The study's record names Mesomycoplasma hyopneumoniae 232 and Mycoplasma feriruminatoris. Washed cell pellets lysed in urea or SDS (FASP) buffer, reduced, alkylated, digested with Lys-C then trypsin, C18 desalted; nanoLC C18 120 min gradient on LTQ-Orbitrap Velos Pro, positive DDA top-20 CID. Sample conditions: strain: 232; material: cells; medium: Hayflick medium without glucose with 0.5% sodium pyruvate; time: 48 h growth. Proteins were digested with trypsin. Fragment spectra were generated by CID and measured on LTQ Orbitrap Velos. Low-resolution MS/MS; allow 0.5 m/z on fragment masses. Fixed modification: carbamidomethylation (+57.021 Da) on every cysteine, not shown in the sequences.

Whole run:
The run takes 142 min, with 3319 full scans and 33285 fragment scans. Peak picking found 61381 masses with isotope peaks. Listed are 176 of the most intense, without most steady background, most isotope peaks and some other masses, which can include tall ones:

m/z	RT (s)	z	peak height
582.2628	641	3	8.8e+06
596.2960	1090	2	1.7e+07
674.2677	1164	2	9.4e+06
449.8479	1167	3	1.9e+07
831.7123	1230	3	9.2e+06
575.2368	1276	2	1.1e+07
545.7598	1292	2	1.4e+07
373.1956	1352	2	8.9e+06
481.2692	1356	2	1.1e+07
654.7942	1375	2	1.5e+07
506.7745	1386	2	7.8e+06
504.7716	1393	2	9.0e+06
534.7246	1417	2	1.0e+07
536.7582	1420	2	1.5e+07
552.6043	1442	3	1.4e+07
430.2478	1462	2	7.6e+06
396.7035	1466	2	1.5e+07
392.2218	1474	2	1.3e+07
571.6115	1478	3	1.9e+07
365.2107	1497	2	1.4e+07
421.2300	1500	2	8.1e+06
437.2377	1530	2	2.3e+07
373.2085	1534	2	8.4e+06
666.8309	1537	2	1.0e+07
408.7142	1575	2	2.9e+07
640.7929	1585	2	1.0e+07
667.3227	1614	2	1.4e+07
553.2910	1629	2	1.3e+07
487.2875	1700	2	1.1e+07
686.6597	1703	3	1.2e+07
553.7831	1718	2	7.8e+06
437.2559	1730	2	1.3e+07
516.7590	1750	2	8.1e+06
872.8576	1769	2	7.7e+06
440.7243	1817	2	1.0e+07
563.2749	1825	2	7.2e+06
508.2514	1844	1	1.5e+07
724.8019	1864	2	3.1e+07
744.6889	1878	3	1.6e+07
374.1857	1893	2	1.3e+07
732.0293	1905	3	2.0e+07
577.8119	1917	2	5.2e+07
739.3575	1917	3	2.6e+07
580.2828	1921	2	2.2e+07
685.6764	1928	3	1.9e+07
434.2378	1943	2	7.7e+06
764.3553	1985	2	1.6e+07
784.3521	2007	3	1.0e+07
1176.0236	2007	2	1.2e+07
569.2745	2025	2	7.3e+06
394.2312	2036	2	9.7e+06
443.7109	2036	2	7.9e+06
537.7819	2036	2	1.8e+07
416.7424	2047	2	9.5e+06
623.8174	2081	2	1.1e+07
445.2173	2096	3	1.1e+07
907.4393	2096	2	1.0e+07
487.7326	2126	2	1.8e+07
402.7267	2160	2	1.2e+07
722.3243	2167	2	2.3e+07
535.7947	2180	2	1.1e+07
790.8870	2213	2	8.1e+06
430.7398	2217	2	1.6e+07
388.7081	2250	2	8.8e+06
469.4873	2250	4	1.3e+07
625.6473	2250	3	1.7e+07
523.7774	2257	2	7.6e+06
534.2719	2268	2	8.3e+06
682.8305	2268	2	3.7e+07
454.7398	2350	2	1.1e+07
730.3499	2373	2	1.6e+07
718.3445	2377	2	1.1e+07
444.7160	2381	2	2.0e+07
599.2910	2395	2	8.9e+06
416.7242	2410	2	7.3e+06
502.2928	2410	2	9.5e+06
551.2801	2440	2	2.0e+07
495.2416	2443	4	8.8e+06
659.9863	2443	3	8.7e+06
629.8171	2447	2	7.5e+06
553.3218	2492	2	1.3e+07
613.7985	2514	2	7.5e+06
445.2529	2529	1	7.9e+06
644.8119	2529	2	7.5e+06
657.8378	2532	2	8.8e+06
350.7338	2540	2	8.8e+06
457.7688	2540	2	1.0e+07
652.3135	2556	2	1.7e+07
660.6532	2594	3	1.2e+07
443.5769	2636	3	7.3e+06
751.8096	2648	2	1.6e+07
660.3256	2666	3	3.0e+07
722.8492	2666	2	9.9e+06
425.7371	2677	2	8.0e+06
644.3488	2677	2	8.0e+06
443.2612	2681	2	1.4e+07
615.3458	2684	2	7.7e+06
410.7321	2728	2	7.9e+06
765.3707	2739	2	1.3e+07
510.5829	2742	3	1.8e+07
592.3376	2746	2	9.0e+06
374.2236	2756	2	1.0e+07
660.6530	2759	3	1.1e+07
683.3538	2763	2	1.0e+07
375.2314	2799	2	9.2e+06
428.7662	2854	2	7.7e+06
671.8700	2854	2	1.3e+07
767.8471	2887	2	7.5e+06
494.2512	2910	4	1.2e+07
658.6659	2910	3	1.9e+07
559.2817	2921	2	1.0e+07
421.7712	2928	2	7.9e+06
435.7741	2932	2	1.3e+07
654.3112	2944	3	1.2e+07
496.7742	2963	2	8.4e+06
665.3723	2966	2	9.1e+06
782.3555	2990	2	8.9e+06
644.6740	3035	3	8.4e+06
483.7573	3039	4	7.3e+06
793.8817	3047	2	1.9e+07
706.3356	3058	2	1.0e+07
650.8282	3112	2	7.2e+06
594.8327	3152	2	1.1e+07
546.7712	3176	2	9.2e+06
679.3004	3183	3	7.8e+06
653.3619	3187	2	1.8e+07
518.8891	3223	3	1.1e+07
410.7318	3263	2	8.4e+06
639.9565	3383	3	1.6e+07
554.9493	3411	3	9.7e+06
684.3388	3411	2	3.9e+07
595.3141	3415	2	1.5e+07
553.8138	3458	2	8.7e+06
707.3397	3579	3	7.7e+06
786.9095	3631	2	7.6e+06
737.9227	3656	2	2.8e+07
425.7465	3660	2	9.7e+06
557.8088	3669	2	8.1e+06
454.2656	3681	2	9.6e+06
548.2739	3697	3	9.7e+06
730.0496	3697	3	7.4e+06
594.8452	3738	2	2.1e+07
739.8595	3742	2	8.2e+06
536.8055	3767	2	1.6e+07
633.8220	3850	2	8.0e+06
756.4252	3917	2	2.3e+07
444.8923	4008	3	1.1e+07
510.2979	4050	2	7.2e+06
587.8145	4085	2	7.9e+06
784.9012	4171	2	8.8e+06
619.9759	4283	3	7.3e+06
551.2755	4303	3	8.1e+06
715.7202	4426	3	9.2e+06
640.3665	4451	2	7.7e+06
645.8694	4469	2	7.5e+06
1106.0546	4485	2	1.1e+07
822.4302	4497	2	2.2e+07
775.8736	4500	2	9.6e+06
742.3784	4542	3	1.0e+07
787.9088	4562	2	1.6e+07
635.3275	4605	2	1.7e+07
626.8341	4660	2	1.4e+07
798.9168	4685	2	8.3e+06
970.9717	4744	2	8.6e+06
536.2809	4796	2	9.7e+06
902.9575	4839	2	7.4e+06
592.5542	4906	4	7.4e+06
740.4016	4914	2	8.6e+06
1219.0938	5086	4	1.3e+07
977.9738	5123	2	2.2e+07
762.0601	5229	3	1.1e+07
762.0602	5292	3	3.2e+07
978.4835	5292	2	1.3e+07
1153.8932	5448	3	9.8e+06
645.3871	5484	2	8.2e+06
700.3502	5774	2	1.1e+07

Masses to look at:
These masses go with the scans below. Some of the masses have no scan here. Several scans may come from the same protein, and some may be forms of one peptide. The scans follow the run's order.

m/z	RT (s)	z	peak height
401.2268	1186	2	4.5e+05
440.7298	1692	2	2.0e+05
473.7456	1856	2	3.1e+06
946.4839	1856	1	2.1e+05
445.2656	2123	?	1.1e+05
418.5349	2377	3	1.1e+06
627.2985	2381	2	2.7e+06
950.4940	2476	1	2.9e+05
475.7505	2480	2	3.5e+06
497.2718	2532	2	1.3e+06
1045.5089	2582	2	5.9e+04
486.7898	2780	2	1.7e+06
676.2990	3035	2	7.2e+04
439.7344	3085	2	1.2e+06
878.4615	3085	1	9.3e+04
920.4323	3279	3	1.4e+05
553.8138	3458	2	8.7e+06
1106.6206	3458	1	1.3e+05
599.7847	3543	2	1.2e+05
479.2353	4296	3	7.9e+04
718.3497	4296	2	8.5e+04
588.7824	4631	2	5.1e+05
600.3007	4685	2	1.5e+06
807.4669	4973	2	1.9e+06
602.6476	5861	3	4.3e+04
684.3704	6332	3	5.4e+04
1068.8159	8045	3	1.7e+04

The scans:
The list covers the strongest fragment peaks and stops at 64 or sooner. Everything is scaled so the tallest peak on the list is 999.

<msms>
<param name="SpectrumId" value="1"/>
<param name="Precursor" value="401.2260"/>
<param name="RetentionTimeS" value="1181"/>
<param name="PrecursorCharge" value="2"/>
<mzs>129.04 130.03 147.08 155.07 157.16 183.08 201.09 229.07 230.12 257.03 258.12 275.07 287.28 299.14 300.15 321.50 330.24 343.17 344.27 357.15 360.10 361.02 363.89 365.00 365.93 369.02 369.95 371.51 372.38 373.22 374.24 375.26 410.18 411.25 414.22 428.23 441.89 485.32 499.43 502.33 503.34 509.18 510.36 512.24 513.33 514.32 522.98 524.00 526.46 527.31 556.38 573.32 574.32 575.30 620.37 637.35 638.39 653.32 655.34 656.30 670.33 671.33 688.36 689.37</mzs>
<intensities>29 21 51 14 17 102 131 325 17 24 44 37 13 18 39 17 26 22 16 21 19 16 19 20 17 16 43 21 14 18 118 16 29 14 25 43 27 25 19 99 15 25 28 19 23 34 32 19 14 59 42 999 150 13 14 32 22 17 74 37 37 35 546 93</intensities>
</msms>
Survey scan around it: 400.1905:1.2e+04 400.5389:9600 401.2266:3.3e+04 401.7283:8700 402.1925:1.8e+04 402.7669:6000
Peptide call: IDAQVQK
Reliability: 99%
Source protein: Ribosome releasing factor (frr, Q600A5, Mesomycoplasma hyopneumoniae)
Annotated peaks:
y1: 147.08
a2: 201.09
b2: 229.07
y2-NH3: 258.12
y2: 275.07
b3: 300.15
y3-NH3: 357.15
y3: 374.24
y3 iso1: 375.26
b4-H2O: 410.18
b4: 428.23
y4-NH3: 485.32
y4: 502.33
y4 iso1: 503.34
b5-H2O: 509.18
b5: 527.31
y5-NH3: 556.38
y5: 573.32
y5 iso1: 574.32
b6-H2O: 637.35
b6: 655.34
b6 iso1: 656.30
y6-H2O: 670.33
y6: 688.36
y6 iso1: 689.37

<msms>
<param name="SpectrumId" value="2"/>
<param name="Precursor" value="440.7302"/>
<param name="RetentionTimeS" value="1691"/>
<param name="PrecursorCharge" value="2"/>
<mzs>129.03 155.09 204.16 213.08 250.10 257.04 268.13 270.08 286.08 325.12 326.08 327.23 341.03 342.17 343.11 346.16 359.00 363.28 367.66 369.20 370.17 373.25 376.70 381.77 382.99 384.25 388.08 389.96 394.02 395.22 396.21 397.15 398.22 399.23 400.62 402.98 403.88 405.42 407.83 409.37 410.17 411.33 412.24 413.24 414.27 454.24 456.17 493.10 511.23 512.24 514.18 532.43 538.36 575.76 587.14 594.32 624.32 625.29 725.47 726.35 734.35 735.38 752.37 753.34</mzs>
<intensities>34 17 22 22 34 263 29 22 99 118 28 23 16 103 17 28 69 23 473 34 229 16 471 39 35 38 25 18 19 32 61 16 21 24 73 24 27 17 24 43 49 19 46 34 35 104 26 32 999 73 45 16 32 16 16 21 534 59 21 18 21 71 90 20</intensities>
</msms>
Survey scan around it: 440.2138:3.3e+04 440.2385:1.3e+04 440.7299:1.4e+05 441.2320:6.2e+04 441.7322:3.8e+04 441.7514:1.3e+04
Peptide call: GAQIGSYGK
Reliability: 99%
Source protein: NADH oxidase (NOxase) (nox, Q601A3, Mesomycoplasma hyopneumoniae)
Annotated peaks:
b2: 129.03
y2: 204.16
b3: 257.04
a4: 342.17
y7-H2O++: 367.66
b4: 370.17
y7++: 376.70
a5: 399.23
b5-NH3: 410.17
y8++: 412.24
y4: 454.24
y5: 511.23
y5 iso1: 512.24
b6: 514.18
y6: 624.32
y6 iso1: 625.29
y7-NH3: 735.38
y7: 752.37
y7 iso1: 753.34

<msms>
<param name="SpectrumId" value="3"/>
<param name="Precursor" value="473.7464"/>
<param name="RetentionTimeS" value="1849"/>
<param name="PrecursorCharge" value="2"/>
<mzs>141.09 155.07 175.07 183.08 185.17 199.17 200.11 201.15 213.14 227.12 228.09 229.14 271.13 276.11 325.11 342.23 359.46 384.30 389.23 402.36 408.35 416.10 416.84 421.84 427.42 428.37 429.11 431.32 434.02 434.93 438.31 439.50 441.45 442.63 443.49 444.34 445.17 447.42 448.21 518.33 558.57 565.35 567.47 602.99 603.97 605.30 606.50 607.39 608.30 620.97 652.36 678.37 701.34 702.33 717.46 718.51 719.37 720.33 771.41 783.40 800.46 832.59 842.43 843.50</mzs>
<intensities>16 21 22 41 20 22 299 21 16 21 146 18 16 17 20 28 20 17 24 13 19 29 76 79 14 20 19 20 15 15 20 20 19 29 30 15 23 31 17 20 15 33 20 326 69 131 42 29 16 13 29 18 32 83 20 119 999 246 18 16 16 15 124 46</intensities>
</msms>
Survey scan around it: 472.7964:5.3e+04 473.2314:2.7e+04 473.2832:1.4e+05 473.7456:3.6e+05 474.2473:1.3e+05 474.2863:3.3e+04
Peptide call: NINSEIEK
Reliability: 99%
Source protein: Ribosome releasing factor (frr, Q600A5, Mesomycoplasma hyopneumoniae)
Annotated peaks:
a2: 200.11
b2: 228.09
b3: 342.23
y3: 389.23
y7++: 416.84
y5: 605.30
y6-H2O: 701.34
y6-NH3: 702.33
y6: 719.37
y6 iso1: 720.33

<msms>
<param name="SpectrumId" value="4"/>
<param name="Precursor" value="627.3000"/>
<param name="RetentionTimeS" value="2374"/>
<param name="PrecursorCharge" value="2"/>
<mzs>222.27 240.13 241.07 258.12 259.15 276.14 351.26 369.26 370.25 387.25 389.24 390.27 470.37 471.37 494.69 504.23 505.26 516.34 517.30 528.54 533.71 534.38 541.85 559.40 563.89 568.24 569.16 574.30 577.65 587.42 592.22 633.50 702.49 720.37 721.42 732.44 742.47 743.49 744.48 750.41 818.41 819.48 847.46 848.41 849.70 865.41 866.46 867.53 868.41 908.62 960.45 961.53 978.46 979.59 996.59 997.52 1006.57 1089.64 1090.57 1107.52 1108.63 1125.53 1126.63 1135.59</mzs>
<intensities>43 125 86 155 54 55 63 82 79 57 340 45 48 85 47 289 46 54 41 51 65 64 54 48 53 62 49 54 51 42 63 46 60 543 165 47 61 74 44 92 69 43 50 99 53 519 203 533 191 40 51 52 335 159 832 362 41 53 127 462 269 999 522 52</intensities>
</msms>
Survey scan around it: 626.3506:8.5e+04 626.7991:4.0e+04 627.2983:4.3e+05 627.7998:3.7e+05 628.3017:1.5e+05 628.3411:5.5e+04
Peptide call: KEEFSEDLEK
Reliability: 99%
Source protein: Ribosome releasing factor (frr, Q600A5, Mesomycoplasma hyopneumoniae)
Annotated peaks:
b2-H2O: 240.13
b2: 258.12
y2: 276.14
b3-H2O: 369.26
b3: 387.25
y3: 389.24
y3 iso1: 390.27
y4: 504.23
y4 iso1: 505.26
b4-H2O: 516.34
b4: 534.38
y6: 720.37
y6 iso1: 721.42
b6-H2O: 732.44
b6: 750.41
b7-H2O: 847.46
b7-NH3: 848.41
b7: 865.41
b7 iso1: 866.46
y7: 867.53
y7 iso1: 868.41
b8-H2O: 960.45
b8-NH3: 961.53
b8: 978.46
b8 iso1: 979.59
y8: 996.59
y8 iso1: 997.52
b9-H2O: 1089.64
b9-NH3: 1090.57
b9: 1107.52
b9 iso1: 1108.63
y9: 1125.53
y9 iso1: 1126.63

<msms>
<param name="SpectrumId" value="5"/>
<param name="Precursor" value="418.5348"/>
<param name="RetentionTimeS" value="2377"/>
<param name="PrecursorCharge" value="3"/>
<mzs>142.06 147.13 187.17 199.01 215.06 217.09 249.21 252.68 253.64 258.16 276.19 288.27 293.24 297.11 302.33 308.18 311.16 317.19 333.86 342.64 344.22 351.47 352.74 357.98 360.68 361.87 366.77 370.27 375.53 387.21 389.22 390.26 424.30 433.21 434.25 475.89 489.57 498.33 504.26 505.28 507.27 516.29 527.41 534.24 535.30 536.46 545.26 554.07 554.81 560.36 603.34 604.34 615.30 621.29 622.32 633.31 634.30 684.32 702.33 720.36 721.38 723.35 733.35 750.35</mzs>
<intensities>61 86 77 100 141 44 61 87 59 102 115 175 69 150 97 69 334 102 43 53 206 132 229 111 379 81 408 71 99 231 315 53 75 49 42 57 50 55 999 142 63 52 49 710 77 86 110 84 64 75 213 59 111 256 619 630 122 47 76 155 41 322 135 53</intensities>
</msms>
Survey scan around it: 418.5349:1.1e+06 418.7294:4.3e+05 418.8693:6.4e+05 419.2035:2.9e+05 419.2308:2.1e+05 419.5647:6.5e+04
Same neutral mass as scan 4, in a different charge state and at about the same time. Recurring here: that scan's b2, b3, b4, b6, y2, y3, y4 and y6.
Peptide call: KEEFSEDLEK
Reliability: 99%
Source protein: Ribosome releasing factor (frr, Q600A5, Mesomycoplasma hyopneumoniae)
Annotated peaks:
y1: 147.13
y4++: 252.68
b2: 258.16
y2: 276.19
b5-H2O++: 302.33
b5++: 311.16
y5++: 317.19
y6++: 360.68
b6-H2O++: 366.77
b6++: 375.53
b3: 387.21
y3: 389.22
y3 iso1: 390.26
b7++: 433.21
y4: 504.26
y4 iso1: 505.28
b4-H2O: 516.29
b4: 534.24
b4 iso1: 535.30
b9-H2O++: 545.26
y5-H2O: 615.30
b5: 621.29
y5: 633.31
y5 iso1: 634.30
y6-H2O: 702.33
y6: 720.36
y6 iso1: 721.38
b6-NH3: 733.35
b6: 750.35

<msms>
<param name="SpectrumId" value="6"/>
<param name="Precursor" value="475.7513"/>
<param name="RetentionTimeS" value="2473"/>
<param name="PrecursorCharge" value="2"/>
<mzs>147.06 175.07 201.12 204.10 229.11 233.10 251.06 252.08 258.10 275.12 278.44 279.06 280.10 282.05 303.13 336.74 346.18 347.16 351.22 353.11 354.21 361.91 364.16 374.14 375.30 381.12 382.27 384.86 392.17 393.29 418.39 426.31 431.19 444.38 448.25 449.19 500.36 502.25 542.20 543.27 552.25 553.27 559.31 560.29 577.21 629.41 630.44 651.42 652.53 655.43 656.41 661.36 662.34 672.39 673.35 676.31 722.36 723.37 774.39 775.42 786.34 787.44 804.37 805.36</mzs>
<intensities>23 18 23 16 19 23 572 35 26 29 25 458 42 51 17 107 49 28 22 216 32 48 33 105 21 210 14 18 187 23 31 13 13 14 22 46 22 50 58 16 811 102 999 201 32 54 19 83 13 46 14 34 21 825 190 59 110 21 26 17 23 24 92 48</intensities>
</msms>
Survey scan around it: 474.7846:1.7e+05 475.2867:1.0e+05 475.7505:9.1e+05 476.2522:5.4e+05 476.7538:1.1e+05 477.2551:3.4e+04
Peptide call: DYLGQVQK
Reliability: 99%
Source protein: Ribosome releasing factor (frr, Q600A5, Mesomycoplasma hyopneumoniae)
Annotated peaks:
y1: 147.06
a2: 251.06
y2-NH3: 258.10
y2: 275.12
b2: 279.06
y6++: 336.74
a3: 364.16
b3-H2O or y3: 374.14
b3: 392.17
b3 iso1: 393.29
b4-H2O: 431.19
b4: 449.19
y4: 502.25
y5-NH3: 542.20
y5-NH3 iso1: 543.27
y5: 559.31
y5 iso1: 560.29
b5: 577.21
y6-NH3: 655.43
y6-NH3 iso1: 656.41
y6: 672.39
y6 iso1: 673.35
b6: 676.31
b7-H2O: 786.34
b7-NH3: 787.44
b7: 804.37
b7 iso1: 805.36

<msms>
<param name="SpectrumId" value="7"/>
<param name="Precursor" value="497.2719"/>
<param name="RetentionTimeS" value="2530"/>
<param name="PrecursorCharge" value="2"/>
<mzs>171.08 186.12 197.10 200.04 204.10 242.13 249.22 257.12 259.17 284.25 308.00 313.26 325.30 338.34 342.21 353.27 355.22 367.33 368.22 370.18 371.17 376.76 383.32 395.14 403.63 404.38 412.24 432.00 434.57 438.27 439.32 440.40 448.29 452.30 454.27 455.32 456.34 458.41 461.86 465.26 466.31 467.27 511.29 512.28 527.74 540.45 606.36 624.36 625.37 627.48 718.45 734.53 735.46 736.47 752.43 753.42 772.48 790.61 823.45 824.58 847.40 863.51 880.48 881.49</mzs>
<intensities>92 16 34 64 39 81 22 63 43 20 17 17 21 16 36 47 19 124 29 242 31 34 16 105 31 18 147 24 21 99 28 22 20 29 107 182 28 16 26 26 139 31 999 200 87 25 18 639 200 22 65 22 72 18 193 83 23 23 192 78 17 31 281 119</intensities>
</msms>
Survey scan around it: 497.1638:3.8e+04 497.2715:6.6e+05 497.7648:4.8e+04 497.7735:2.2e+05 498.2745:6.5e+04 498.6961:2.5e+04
Against scan 2, the neutral mass is about 113.08 Da heavier. Recurring here: that scan's y2, y4, y5, y6, y7, y7++ and y8++. Shifted by that mass: that scan's b2 to 242.13 (b3 here), b3 to 370.18 (b4 here), b6 to 627.48 (b7 here).
Peptide call: LGAQIGSYGK
Reliability: 99%
Source protein: NADH oxidase (NOxase) (nox, Q601A3, Mesomycoplasma hyopneumoniae)
Annotated peaks:
b2: 171.08
y2: 204.10
b3: 242.13
a4: 342.21
b4-NH3: 353.27
y3: 367.33
y3 iso1: 368.22
b4: 370.18
b4 iso1: 371.17
y7++: 376.76
y8++: 412.24
y4: 454.27
a5: 455.32
b5-H2O: 465.26
b5-NH3: 466.31
b5-NH3 iso1: 467.27
y5: 511.29
y5 iso1: 512.28
b6: 540.45
y6-H2O: 606.36
y6: 624.36
y6 iso1: 625.37
b7: 627.48
y7-NH3: 735.46
y7-NH3 iso1: 736.47
y7: 752.43
y7 iso1: 753.42
b8-H2O: 772.48
y8: 823.45
y8 iso1: 824.58
y9-NH3: 863.51
y9: 880.48
y9 iso1: 881.49

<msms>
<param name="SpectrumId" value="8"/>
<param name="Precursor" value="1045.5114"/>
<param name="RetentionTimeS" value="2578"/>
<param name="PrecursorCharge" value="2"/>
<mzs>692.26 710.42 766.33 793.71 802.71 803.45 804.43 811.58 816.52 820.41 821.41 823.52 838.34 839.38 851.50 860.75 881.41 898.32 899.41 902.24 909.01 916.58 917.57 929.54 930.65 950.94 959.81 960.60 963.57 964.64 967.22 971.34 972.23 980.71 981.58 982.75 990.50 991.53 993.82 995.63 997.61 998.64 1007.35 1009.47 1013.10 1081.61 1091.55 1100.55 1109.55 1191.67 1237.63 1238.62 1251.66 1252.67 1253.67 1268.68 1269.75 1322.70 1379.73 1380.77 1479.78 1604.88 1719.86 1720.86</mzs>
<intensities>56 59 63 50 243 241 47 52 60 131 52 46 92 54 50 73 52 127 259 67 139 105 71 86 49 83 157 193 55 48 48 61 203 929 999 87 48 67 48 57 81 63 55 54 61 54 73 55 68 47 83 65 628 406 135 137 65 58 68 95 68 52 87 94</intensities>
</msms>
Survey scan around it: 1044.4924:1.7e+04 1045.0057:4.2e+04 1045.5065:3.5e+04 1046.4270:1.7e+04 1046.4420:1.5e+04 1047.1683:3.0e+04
Peptide call: not identified

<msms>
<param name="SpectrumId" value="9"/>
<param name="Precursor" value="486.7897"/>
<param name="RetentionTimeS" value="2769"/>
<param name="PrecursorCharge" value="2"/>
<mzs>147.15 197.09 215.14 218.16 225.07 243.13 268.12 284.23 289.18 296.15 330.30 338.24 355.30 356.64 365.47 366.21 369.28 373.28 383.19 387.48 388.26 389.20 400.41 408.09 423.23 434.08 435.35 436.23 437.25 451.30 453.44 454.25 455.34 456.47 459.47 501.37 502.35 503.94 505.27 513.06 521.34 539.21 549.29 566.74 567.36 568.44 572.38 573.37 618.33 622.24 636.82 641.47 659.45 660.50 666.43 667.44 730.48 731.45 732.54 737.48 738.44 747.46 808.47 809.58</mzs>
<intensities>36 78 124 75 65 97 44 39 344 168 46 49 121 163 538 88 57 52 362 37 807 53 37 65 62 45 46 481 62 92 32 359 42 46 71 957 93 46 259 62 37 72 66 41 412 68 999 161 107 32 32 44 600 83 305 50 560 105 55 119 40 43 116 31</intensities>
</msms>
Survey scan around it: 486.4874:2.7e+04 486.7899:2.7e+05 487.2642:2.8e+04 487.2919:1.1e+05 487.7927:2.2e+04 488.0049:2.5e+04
Peptide call: EIASAIVAAK
Reliability: 99%
Source protein: Ribosome releasing factor (frr, Q600A5, Mesomycoplasma hyopneumoniae)
Annotated peaks:
y1: 147.15
a2: 215.14
y2: 218.16
b2-H2O: 225.07
b2: 243.13
y3: 289.18
b3-H2O: 296.15
y8++: 366.21
a4: 373.28
b4-H2O: 383.19
y4: 388.26
y4 iso1: 389.20
b5-H2O: 454.25
b5-H2O iso1: 455.34
y5: 501.37
y5 iso1: 502.35
b6-H2O: 567.36
b6-H2O iso1: 568.44
y6: 572.38
y6 iso1: 573.37
y7-H2O: 641.47
y7: 659.45
y7 iso1: 660.50
b7-H2O: 666.43
b7-H2O iso1: 667.44
y8: 730.48
y8 iso1: 731.45
b8-H2O: 737.48
b8-H2O iso1: 738.44
b9-H2O: 808.47
b9-H2O iso1: 809.58

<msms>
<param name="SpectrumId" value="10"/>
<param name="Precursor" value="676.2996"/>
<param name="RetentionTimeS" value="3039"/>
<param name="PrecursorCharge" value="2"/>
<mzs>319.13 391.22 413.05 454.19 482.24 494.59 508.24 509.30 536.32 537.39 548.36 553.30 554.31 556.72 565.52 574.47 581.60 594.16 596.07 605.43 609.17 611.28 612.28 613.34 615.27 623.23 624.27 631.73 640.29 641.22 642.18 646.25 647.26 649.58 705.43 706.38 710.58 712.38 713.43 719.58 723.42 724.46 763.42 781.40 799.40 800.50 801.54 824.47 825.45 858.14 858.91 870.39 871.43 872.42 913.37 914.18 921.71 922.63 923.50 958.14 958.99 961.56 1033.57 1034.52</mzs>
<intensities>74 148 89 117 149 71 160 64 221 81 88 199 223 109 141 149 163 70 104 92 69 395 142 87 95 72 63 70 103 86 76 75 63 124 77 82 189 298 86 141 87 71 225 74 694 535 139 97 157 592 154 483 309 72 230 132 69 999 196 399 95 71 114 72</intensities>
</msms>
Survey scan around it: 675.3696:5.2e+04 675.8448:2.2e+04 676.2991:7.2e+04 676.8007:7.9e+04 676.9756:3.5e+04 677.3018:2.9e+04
Peptide call: GFNYASTGYSER
Reliability: 99%
Source protein: NADH oxidase (NOxase) (nox, Q601A3, Mesomycoplasma hyopneumoniae)
Annotated peaks:
b3: 319.13
y3: 391.22
a4: 454.19
b4: 482.24
y4-H2O or b5-NH3: 536.32
b5: 553.30
y4: 554.31
y10++: 574.47
y5: 611.28
y5 iso1: 612.28
b6-NH3: 623.23
b6: 640.29
y6: 712.38
y6 iso1: 713.43
b7-H2O: 723.42
y7: 799.40
y8: 870.39
y8 iso1: 871.43
b9: 961.56
y9: 1033.57
y9 iso1: 1034.52

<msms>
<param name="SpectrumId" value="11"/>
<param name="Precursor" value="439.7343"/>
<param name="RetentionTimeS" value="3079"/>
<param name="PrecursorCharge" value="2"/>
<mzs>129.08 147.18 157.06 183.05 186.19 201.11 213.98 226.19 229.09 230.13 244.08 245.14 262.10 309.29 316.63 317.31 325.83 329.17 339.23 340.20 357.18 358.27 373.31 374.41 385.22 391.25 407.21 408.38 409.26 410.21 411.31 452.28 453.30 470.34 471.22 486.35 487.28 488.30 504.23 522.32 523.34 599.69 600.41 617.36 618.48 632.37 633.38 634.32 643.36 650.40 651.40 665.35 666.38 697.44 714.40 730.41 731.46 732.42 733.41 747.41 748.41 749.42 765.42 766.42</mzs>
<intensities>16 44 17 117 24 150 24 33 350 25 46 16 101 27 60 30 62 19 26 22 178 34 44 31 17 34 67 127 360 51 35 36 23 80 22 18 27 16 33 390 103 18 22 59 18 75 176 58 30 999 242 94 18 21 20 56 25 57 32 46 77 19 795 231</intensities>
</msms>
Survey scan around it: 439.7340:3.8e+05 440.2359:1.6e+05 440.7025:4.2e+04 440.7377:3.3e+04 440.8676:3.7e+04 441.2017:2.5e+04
Peptide call: IDQLFDK
Reliability: 99%
Source protein: Ribosome releasing factor (frr, Q600A5, Mesomycoplasma hyopneumoniae)
Annotated peaks:
y1: 147.18
a2: 201.11
b2: 229.09
y2: 262.10
a3: 329.17
b3-H2O: 339.23
b3: 357.18
b3 iso1: 358.27
y3-H2O: 391.25
y3: 409.26
y3 iso1: 410.21
b4-H2O: 452.28
b4: 470.34
b4 iso1: 471.22
y4-H2O: 504.23
y4: 522.32
y4 iso1: 523.34
b5-NH3: 600.41
b5: 617.36
b5 iso1: 618.48
y5-H2O: 632.37
y5-NH3: 633.38
y5-NH3 iso1: 634.32
y5: 650.40
y5 iso1: 651.40
b6-H2O: 714.40
b6: 732.42
b6 iso1: 733.41
y6-H2O: 747.41
y6-NH3: 748.41
y6-NH3 iso1: 749.42
y6: 765.42
y6 iso1: 766.42

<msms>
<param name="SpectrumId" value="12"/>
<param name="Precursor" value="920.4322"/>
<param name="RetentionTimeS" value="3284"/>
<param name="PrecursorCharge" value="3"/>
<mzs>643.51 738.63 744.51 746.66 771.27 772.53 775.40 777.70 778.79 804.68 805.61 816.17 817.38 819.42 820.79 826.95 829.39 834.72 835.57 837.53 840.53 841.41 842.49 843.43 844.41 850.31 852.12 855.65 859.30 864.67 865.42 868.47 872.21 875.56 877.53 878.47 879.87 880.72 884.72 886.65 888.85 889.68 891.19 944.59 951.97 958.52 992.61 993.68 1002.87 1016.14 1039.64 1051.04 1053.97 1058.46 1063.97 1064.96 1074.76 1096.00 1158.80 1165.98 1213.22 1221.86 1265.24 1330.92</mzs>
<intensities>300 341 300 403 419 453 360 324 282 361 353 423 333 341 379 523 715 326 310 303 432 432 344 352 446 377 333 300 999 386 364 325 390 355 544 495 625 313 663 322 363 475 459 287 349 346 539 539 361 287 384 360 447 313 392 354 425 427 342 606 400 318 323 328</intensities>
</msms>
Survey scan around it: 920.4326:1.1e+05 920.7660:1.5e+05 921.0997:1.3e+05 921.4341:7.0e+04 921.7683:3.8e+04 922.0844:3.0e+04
Peptide call: no reliable match

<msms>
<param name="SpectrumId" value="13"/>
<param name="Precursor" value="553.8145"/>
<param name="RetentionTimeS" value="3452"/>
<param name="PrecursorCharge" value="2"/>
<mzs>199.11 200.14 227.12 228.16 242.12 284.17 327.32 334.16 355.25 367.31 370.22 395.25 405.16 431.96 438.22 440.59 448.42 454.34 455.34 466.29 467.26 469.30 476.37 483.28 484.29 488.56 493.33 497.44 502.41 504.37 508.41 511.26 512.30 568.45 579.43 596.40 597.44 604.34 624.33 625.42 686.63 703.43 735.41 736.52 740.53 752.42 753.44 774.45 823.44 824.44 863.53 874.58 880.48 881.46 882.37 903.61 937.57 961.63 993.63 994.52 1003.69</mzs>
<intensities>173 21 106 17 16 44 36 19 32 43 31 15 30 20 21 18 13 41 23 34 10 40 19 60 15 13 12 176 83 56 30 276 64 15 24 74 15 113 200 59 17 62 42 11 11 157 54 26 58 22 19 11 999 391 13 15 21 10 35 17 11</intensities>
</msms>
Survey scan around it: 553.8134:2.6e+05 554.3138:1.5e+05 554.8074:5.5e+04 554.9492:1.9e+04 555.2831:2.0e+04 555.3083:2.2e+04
Compared with scan 7, the neutral mass is about 113.09 Da heavier. Recurring here: scan 7's y3, y4, y5, y6, y7, y8 and y9. Moved by the same mass: that scan's b2 to 284.17 (b3 here), b3 to 355.25 (b4 here), b4 to 483.28 (b5 here).
Peptide call: LLGAQIGSYGK
Reliability: 99%
Source protein: NADH oxidase (NOxase) (nox, Q601A3, Mesomycoplasma hyopneumoniae)
Annotated peaks:
a2: 199.11
b2: 227.12
b3: 284.17
a4: 327.32
b4: 355.25
y3: 367.31
y4: 454.34
b5-NH3: 466.29
b5-NH3 iso1: 467.26
b5: 483.28
b5 iso1: 484.29
y10++: 497.44
y5: 511.26
y5 iso1: 512.30
b6-NH3: 579.43
b6: 596.40
b6 iso1: 597.44
y6: 624.33
y7-NH3: 735.41
y7-NH3 iso1: 736.52
y7: 752.42
y7 iso1: 753.44
y8: 823.44
y8 iso1: 824.44
y9: 880.48
y9 iso1: 881.46
y10: 993.63
y10 iso1: 994.52

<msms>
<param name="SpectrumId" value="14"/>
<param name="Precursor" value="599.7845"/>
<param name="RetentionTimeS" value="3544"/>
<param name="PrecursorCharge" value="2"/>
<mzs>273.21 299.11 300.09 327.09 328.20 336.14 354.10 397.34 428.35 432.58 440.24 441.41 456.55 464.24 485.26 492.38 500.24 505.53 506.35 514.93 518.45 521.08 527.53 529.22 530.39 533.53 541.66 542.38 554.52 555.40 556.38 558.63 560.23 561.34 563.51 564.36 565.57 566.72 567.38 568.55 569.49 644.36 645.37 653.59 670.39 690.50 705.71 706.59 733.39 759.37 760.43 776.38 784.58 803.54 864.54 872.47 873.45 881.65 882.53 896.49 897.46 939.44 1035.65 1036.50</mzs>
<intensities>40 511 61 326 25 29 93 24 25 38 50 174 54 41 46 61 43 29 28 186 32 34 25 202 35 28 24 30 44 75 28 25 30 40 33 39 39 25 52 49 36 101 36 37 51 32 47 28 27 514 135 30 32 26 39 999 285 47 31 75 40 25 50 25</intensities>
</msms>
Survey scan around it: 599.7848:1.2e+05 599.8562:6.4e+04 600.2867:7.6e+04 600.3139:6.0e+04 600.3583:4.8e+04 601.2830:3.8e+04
Peptide call: YYIDDPDGLK
Reliability: 99%
Annotated peaks:
a2: 299.11
b2: 327.09
b3: 440.24
y5: 529.22
y5 iso1: 530.39
b4: 555.40
b4 iso1: 556.38
y6: 644.36
y6 iso1: 645.37
b5: 670.39
y7: 759.37
y7 iso1: 760.43
y8: 872.47
y8 iso1: 873.45
b8: 939.44

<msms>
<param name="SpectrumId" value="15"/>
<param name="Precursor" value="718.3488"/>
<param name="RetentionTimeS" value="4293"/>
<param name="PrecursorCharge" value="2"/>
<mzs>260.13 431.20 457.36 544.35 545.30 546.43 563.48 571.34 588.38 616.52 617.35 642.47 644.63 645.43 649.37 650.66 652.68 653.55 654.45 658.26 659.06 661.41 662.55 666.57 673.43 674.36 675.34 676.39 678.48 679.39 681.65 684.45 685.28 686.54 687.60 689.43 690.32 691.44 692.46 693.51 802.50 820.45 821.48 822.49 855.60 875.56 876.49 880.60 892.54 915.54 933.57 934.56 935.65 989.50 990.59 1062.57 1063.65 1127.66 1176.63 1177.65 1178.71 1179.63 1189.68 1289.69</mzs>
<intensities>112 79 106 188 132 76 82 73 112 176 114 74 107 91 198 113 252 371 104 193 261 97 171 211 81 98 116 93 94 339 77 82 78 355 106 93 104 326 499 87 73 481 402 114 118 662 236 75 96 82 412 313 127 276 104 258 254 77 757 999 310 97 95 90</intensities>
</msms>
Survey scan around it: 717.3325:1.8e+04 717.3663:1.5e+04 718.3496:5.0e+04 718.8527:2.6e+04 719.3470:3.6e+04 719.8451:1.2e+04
Peptide call: MKNEIEFSFYK
Reliability: 99%
Source protein: Ribosome releasing factor (frr, Q600A5, Mesomycoplasma hyopneumoniae)
Annotated peaks:
b2: 260.13
y3: 457.36
y4: 544.35
a5: 588.38
b5: 616.52
y5-H2O: 673.43
y5-NH3: 674.36
y5: 691.44
y6-H2O: 802.50
y6: 820.45
b7: 892.54
y7-H2O: 915.54
y7: 933.57
y7 iso1: 934.56
y8: 1062.57
y9: 1176.63
b10: 1289.69

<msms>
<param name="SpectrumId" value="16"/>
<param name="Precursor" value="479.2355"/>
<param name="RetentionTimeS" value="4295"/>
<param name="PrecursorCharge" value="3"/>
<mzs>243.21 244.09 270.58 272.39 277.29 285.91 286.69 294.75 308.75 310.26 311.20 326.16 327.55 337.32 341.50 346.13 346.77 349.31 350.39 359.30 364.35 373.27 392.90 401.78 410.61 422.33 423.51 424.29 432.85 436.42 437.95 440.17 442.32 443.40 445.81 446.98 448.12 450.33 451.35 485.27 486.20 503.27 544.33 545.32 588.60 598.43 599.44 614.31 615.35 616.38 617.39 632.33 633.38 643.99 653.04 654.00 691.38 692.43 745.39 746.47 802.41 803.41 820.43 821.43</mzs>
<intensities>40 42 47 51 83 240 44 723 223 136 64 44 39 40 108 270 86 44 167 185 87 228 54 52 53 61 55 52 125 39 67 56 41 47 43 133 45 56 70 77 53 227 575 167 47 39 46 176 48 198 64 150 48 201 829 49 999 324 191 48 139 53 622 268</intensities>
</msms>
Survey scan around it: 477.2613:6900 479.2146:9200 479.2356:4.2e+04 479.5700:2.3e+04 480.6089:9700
Same neutral mass as scan 15, at another charge and at about the same time. Shared peaks include scan 15's b5, y4, y5 and y6.
Peptide call: MKNEIEFSFYK
Reliability: 99%
Source protein: Ribosome releasing factor (frr, Q600A5, Mesomycoplasma hyopneumoniae)
Annotated peaks:
b5++: 308.75
y2: 310.26
b6-H2O++: 364.35
b6++: 373.27
b7++: 446.98
b4-H2O: 485.27
b4: 503.27
y4: 544.33
y4 iso1: 545.32
b5: 616.38
b5 iso1: 617.39
y10-H2O++: 643.99
y10++: 653.04
y5: 691.38
y5 iso1: 692.43
b6: 745.39
b6 iso1: 746.47
y6-H2O: 802.41
y6: 820.43
y6 iso1: 821.43

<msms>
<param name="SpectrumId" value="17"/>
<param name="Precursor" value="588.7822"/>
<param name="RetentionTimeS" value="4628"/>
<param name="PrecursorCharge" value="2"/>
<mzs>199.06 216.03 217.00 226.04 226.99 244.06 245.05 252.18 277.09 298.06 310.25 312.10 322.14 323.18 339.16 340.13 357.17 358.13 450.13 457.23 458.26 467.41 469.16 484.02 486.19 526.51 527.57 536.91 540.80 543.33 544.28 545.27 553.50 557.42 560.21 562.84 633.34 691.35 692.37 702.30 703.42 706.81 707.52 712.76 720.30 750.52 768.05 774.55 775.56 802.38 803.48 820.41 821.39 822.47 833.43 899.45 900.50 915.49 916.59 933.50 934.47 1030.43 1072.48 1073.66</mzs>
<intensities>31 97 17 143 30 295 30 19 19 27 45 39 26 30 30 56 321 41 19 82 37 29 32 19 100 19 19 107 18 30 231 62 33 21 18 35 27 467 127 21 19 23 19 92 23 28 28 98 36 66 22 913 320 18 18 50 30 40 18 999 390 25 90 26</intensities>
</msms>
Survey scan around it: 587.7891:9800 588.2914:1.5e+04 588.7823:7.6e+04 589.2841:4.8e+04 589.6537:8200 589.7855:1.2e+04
Against scan 15, this peptide measures about 259.13 Da lighter. Shared peaks include that scan's y3, y4, y5, y6 and y7. Shifted by that mass: scan 15's b5 to 357.17 (b3 here), b7 to 633.34 (b5 here), b10 to 1030.43 (b8 here).
Peptide call: NEIEFSFYK
Reliability: 99%
Source protein: Ribosome releasing factor (frr, Q600A5, Mesomycoplasma hyopneumoniae)
Annotated peaks:
a2: 216.03
b2-H2O: 226.04
b2: 244.06
y2: 310.25
b3-H2O: 339.16
b3-NH3: 340.13
b3: 357.17
b3 iso1: 358.13
y3: 457.23
y7++: 467.41
b4-NH3: 469.16
b4: 486.19
y4: 544.28
y4 iso1: 545.27
b5: 633.34
y5: 691.35
y5 iso1: 692.37
b6-H2O: 702.30
b6: 720.30
y6-H2O: 802.38
y6-H2O iso1: 803.48
y6: 820.41
y6 iso1: 821.39
y7-H2O: 915.49
y7-H2O iso1: 916.59
y7: 933.50
y7 iso1: 934.47
b8: 1030.43

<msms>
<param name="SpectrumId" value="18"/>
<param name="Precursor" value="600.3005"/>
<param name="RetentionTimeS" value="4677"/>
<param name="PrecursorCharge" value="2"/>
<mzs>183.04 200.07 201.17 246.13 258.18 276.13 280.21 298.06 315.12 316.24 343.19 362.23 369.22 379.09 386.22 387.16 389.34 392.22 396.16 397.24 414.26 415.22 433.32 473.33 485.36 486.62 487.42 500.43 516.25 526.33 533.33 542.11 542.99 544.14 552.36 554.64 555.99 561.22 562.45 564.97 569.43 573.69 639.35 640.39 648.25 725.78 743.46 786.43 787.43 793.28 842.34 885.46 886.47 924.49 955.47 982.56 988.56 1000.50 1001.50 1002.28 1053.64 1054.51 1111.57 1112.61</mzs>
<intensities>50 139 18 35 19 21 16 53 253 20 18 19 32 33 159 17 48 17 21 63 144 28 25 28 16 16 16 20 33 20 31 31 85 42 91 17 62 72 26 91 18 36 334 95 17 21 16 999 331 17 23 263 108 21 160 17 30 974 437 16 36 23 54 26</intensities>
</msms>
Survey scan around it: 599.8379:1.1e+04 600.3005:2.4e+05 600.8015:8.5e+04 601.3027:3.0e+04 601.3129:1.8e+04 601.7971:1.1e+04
Peptide call: AQDVFSYLEK
Reliability: 99%
Source protein: Ribosome releasing factor (frr, Q600A5, Mesomycoplasma hyopneumoniae)
Annotated peaks:
b2-NH3: 183.04
b2: 200.07
y2: 276.13
b3-NH3: 298.06
b3: 315.12
a4: 386.22
y3: 389.34
b4-H2O: 396.16
b4-NH3: 397.24
b4: 414.26
b4 iso1: 415.22
a5: 533.33
y4: 552.36
b5: 561.22
y9++: 564.97
y5: 639.35
y5 iso1: 640.39
y6: 786.43
y6 iso1: 787.43
y7: 885.46
y7 iso1: 886.47
b8: 924.49
y8: 1000.50
y8 iso1: 1001.50
b9: 1053.64
b9 iso1: 1054.51
y9-NH3: 1111.57
y9-NH3 iso1: 1112.61

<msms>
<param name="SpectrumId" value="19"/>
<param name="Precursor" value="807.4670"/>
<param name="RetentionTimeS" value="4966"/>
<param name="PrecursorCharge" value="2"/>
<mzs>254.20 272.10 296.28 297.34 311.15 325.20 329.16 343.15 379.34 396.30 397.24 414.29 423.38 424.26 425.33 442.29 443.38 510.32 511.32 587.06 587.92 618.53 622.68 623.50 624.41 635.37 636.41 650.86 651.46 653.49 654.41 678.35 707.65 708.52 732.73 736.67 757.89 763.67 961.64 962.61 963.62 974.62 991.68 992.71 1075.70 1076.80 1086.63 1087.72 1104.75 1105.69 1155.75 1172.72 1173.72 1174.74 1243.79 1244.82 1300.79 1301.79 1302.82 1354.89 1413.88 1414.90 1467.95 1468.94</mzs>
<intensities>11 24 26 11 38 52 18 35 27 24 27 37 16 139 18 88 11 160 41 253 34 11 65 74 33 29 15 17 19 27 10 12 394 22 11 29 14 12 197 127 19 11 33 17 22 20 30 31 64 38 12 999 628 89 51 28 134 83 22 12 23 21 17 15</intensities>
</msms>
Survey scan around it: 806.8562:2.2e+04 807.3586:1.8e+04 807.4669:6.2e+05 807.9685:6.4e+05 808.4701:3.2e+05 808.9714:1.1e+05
Peptide call: VTIGAPNPQLISYIK
Reliability: 99%
Source protein: Ribosome releasing factor (frr, Q600A5, Mesomycoplasma hyopneumoniae)
Annotated peaks:
b3-H2O: 296.28
a4: 343.15
a5: 414.29
b5-H2O: 424.26
b5-H2O iso1: 425.33
b5: 442.29
b5 iso1: 443.38
y4: 510.32
y10++: 587.06
y5: 623.50
y5 iso1: 624.41
b7-H2O: 635.37
b7: 653.49
b7 iso1: 654.41
y13++: 707.65
y6: 736.67
y8: 961.64
y8 iso1: 962.61
b10: 991.68
b10 iso1: 992.71
y9: 1075.70
b11-H2O: 1086.63
b11-NH3: 1087.72
b11: 1104.75
b11 iso1: 1105.69
y10: 1172.72
y10 iso1: 1173.72
y11: 1243.79
y11 iso1: 1244.82
y12: 1300.79
y12 iso1: 1301.79
y13: 1413.88
y13 iso1: 1414.90

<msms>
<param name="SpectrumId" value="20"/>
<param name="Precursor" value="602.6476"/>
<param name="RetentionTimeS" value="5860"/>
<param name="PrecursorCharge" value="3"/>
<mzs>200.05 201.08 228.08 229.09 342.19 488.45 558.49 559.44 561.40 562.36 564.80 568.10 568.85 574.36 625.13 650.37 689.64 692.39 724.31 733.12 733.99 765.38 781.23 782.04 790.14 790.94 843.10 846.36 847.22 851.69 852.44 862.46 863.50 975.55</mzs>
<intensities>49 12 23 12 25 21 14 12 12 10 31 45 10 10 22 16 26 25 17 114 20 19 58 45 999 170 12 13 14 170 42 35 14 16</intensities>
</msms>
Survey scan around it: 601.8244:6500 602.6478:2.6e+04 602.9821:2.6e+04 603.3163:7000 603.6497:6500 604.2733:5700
Peptide call: NINSEIEKIDQLFDK
Reliability: 99%
Source protein: Ribosome releasing factor (frr, Q600A5, Mesomycoplasma hyopneumoniae)
Annotated peaks:
a2: 200.05
b2: 228.08
b3: 342.19
y14+++: 564.80
y10++: 625.13
y11++: 689.64
y12++: 733.12
y13++: 790.14

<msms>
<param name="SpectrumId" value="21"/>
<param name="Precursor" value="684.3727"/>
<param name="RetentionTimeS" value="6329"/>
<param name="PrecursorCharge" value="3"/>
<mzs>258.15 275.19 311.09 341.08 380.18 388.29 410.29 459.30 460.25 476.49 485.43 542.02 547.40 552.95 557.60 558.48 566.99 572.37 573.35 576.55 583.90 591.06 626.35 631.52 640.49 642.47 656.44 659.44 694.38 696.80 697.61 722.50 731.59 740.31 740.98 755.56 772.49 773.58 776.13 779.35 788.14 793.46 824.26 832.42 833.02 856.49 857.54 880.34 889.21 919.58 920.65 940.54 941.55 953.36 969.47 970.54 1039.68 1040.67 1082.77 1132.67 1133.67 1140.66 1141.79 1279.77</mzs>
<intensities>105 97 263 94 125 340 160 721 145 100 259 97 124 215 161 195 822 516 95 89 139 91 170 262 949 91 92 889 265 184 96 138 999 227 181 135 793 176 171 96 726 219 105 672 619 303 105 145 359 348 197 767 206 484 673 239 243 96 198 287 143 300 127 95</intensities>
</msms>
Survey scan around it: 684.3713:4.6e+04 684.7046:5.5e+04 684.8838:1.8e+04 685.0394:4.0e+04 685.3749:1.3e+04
Peptide call: QFNHTEVIYFLSLAIQK
Reliability: 99%
Source protein: NADH oxidase (NOxase) (nox, Q601A3, Mesomycoplasma hyopneumoniae)
Annotated peaks:
b2-H2O or y2-NH3: 258.15
y2: 275.19
y3: 388.29
y4: 459.30
b8-H2O++: 476.49
b8++: 485.43
y9++: 542.02
b9++: 566.99
y5: 572.37
y5 iso1: 573.35
b10-H2O++: 631.52
b10++: 640.49
y6: 659.44
b11++: 696.80
b12-H2O++: 731.59
b6-NH3 or b12++: 740.31
y7: 772.49
y7 iso1: 773.58
b13-H2O++: 788.14
b14++: 832.42
b7: 856.49
b7 iso1: 857.54
b15++: 889.21
y8: 919.58
y8 iso1: 920.65
b16++: 953.36
b8: 969.47
b8 iso1: 970.54
y9: 1082.77
b9: 1132.67
b9 iso1: 1133.67
b10: 1279.77

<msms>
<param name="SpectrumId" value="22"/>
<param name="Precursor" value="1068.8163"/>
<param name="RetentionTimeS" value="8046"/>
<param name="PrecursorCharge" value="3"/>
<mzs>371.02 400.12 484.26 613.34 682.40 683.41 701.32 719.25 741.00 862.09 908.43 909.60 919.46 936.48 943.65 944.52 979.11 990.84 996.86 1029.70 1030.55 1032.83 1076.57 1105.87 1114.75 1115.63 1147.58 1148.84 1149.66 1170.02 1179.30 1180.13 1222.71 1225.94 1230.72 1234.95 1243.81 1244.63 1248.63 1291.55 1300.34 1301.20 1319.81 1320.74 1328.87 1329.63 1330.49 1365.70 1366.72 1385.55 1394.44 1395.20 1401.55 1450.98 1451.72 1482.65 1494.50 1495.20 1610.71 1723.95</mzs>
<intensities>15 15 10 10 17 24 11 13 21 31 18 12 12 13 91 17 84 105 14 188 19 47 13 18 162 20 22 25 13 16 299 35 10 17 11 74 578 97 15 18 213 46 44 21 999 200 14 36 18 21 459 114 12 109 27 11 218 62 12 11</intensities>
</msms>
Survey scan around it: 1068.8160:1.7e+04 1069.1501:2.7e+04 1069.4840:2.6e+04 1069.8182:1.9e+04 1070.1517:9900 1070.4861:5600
Peptide call: GCSLMGLEEVATAYLEDWDRPEFMQEK
Reliability: 99%
Source protein: NADH oxidase (NOxase) (nox, Q601A3, Mesomycoplasma hyopneumoniae)
Annotated peaks:
y10++: 683.41
y11++: 741.00
y13++: 862.09
y14++: 943.65
y15++: 979.11
y16++: 1029.70
y18++: 1114.75
b11: 1147.58
y19++: 1179.30
y20++: 1243.81
y21++: 1300.34
y22++: 1328.87
y10: 1365.70
y10 iso1: 1366.72
y23++: 1394.44
y24++: 1450.98
y25++: 1494.50

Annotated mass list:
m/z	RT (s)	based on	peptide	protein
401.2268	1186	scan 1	IDAQVQK	frr
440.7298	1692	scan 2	GAQIGSYGK	nox
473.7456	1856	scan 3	NINSEIEK	frr
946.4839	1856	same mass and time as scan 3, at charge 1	NINSEIEK	frr
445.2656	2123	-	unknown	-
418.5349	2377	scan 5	KEEFSEDLEK	frr
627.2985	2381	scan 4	KEEFSEDLEK	frr
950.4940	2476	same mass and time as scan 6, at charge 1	DYLGQVQK	frr
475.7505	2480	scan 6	DYLGQVQK	frr
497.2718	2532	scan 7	LGAQIGSYGK	nox
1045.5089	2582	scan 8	unknown	-
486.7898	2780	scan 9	EIASAIVAAK	frr
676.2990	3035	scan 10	GFNYASTGYSER	nox
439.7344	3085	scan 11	IDQLFDK	frr
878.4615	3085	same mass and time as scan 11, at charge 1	IDQLFDK	frr
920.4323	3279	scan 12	unknown	-
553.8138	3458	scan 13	LLGAQIGSYGK	nox
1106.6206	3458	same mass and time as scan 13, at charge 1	LLGAQIGSYGK	nox
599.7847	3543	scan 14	YYIDDPDGLK	-
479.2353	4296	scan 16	MKNEIEFSFYK	frr
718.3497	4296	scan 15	MKNEIEFSFYK	frr
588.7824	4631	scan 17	NEIEFSFYK	frr
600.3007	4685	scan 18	AQDVFSYLEK	frr
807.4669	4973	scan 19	VTIGAPNPQLISYIK	frr
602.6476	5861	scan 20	NINSEIEKIDQLFDK	frr
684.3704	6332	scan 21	QFNHTEVIYFLSLAIQK	nox
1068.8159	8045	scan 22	GCSLMGLEEVATAYLEDWDRPEFMQEK	nox

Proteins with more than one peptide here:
- Scans 1, 3, 4, 5, 6, 9, 11, 15, 16, 17, 18, 19 and 20: 11 peptides of Ribosome releasing factor (frr, Q600A5, Mesomycoplasma hyopneumoniae). These scans cover residues 1-11, 18-27, 32-46, 82-98 and 146-178 of its 186 residues.
- Scans 2, 7, 10, 13, 21 and 22: 6 peptides of NADH oxidase (NOxase) (nox, Q601A3, Mesomycoplasma hyopneumoniae). These scans cover residues 337-375 and 391-418 of its 460 residues.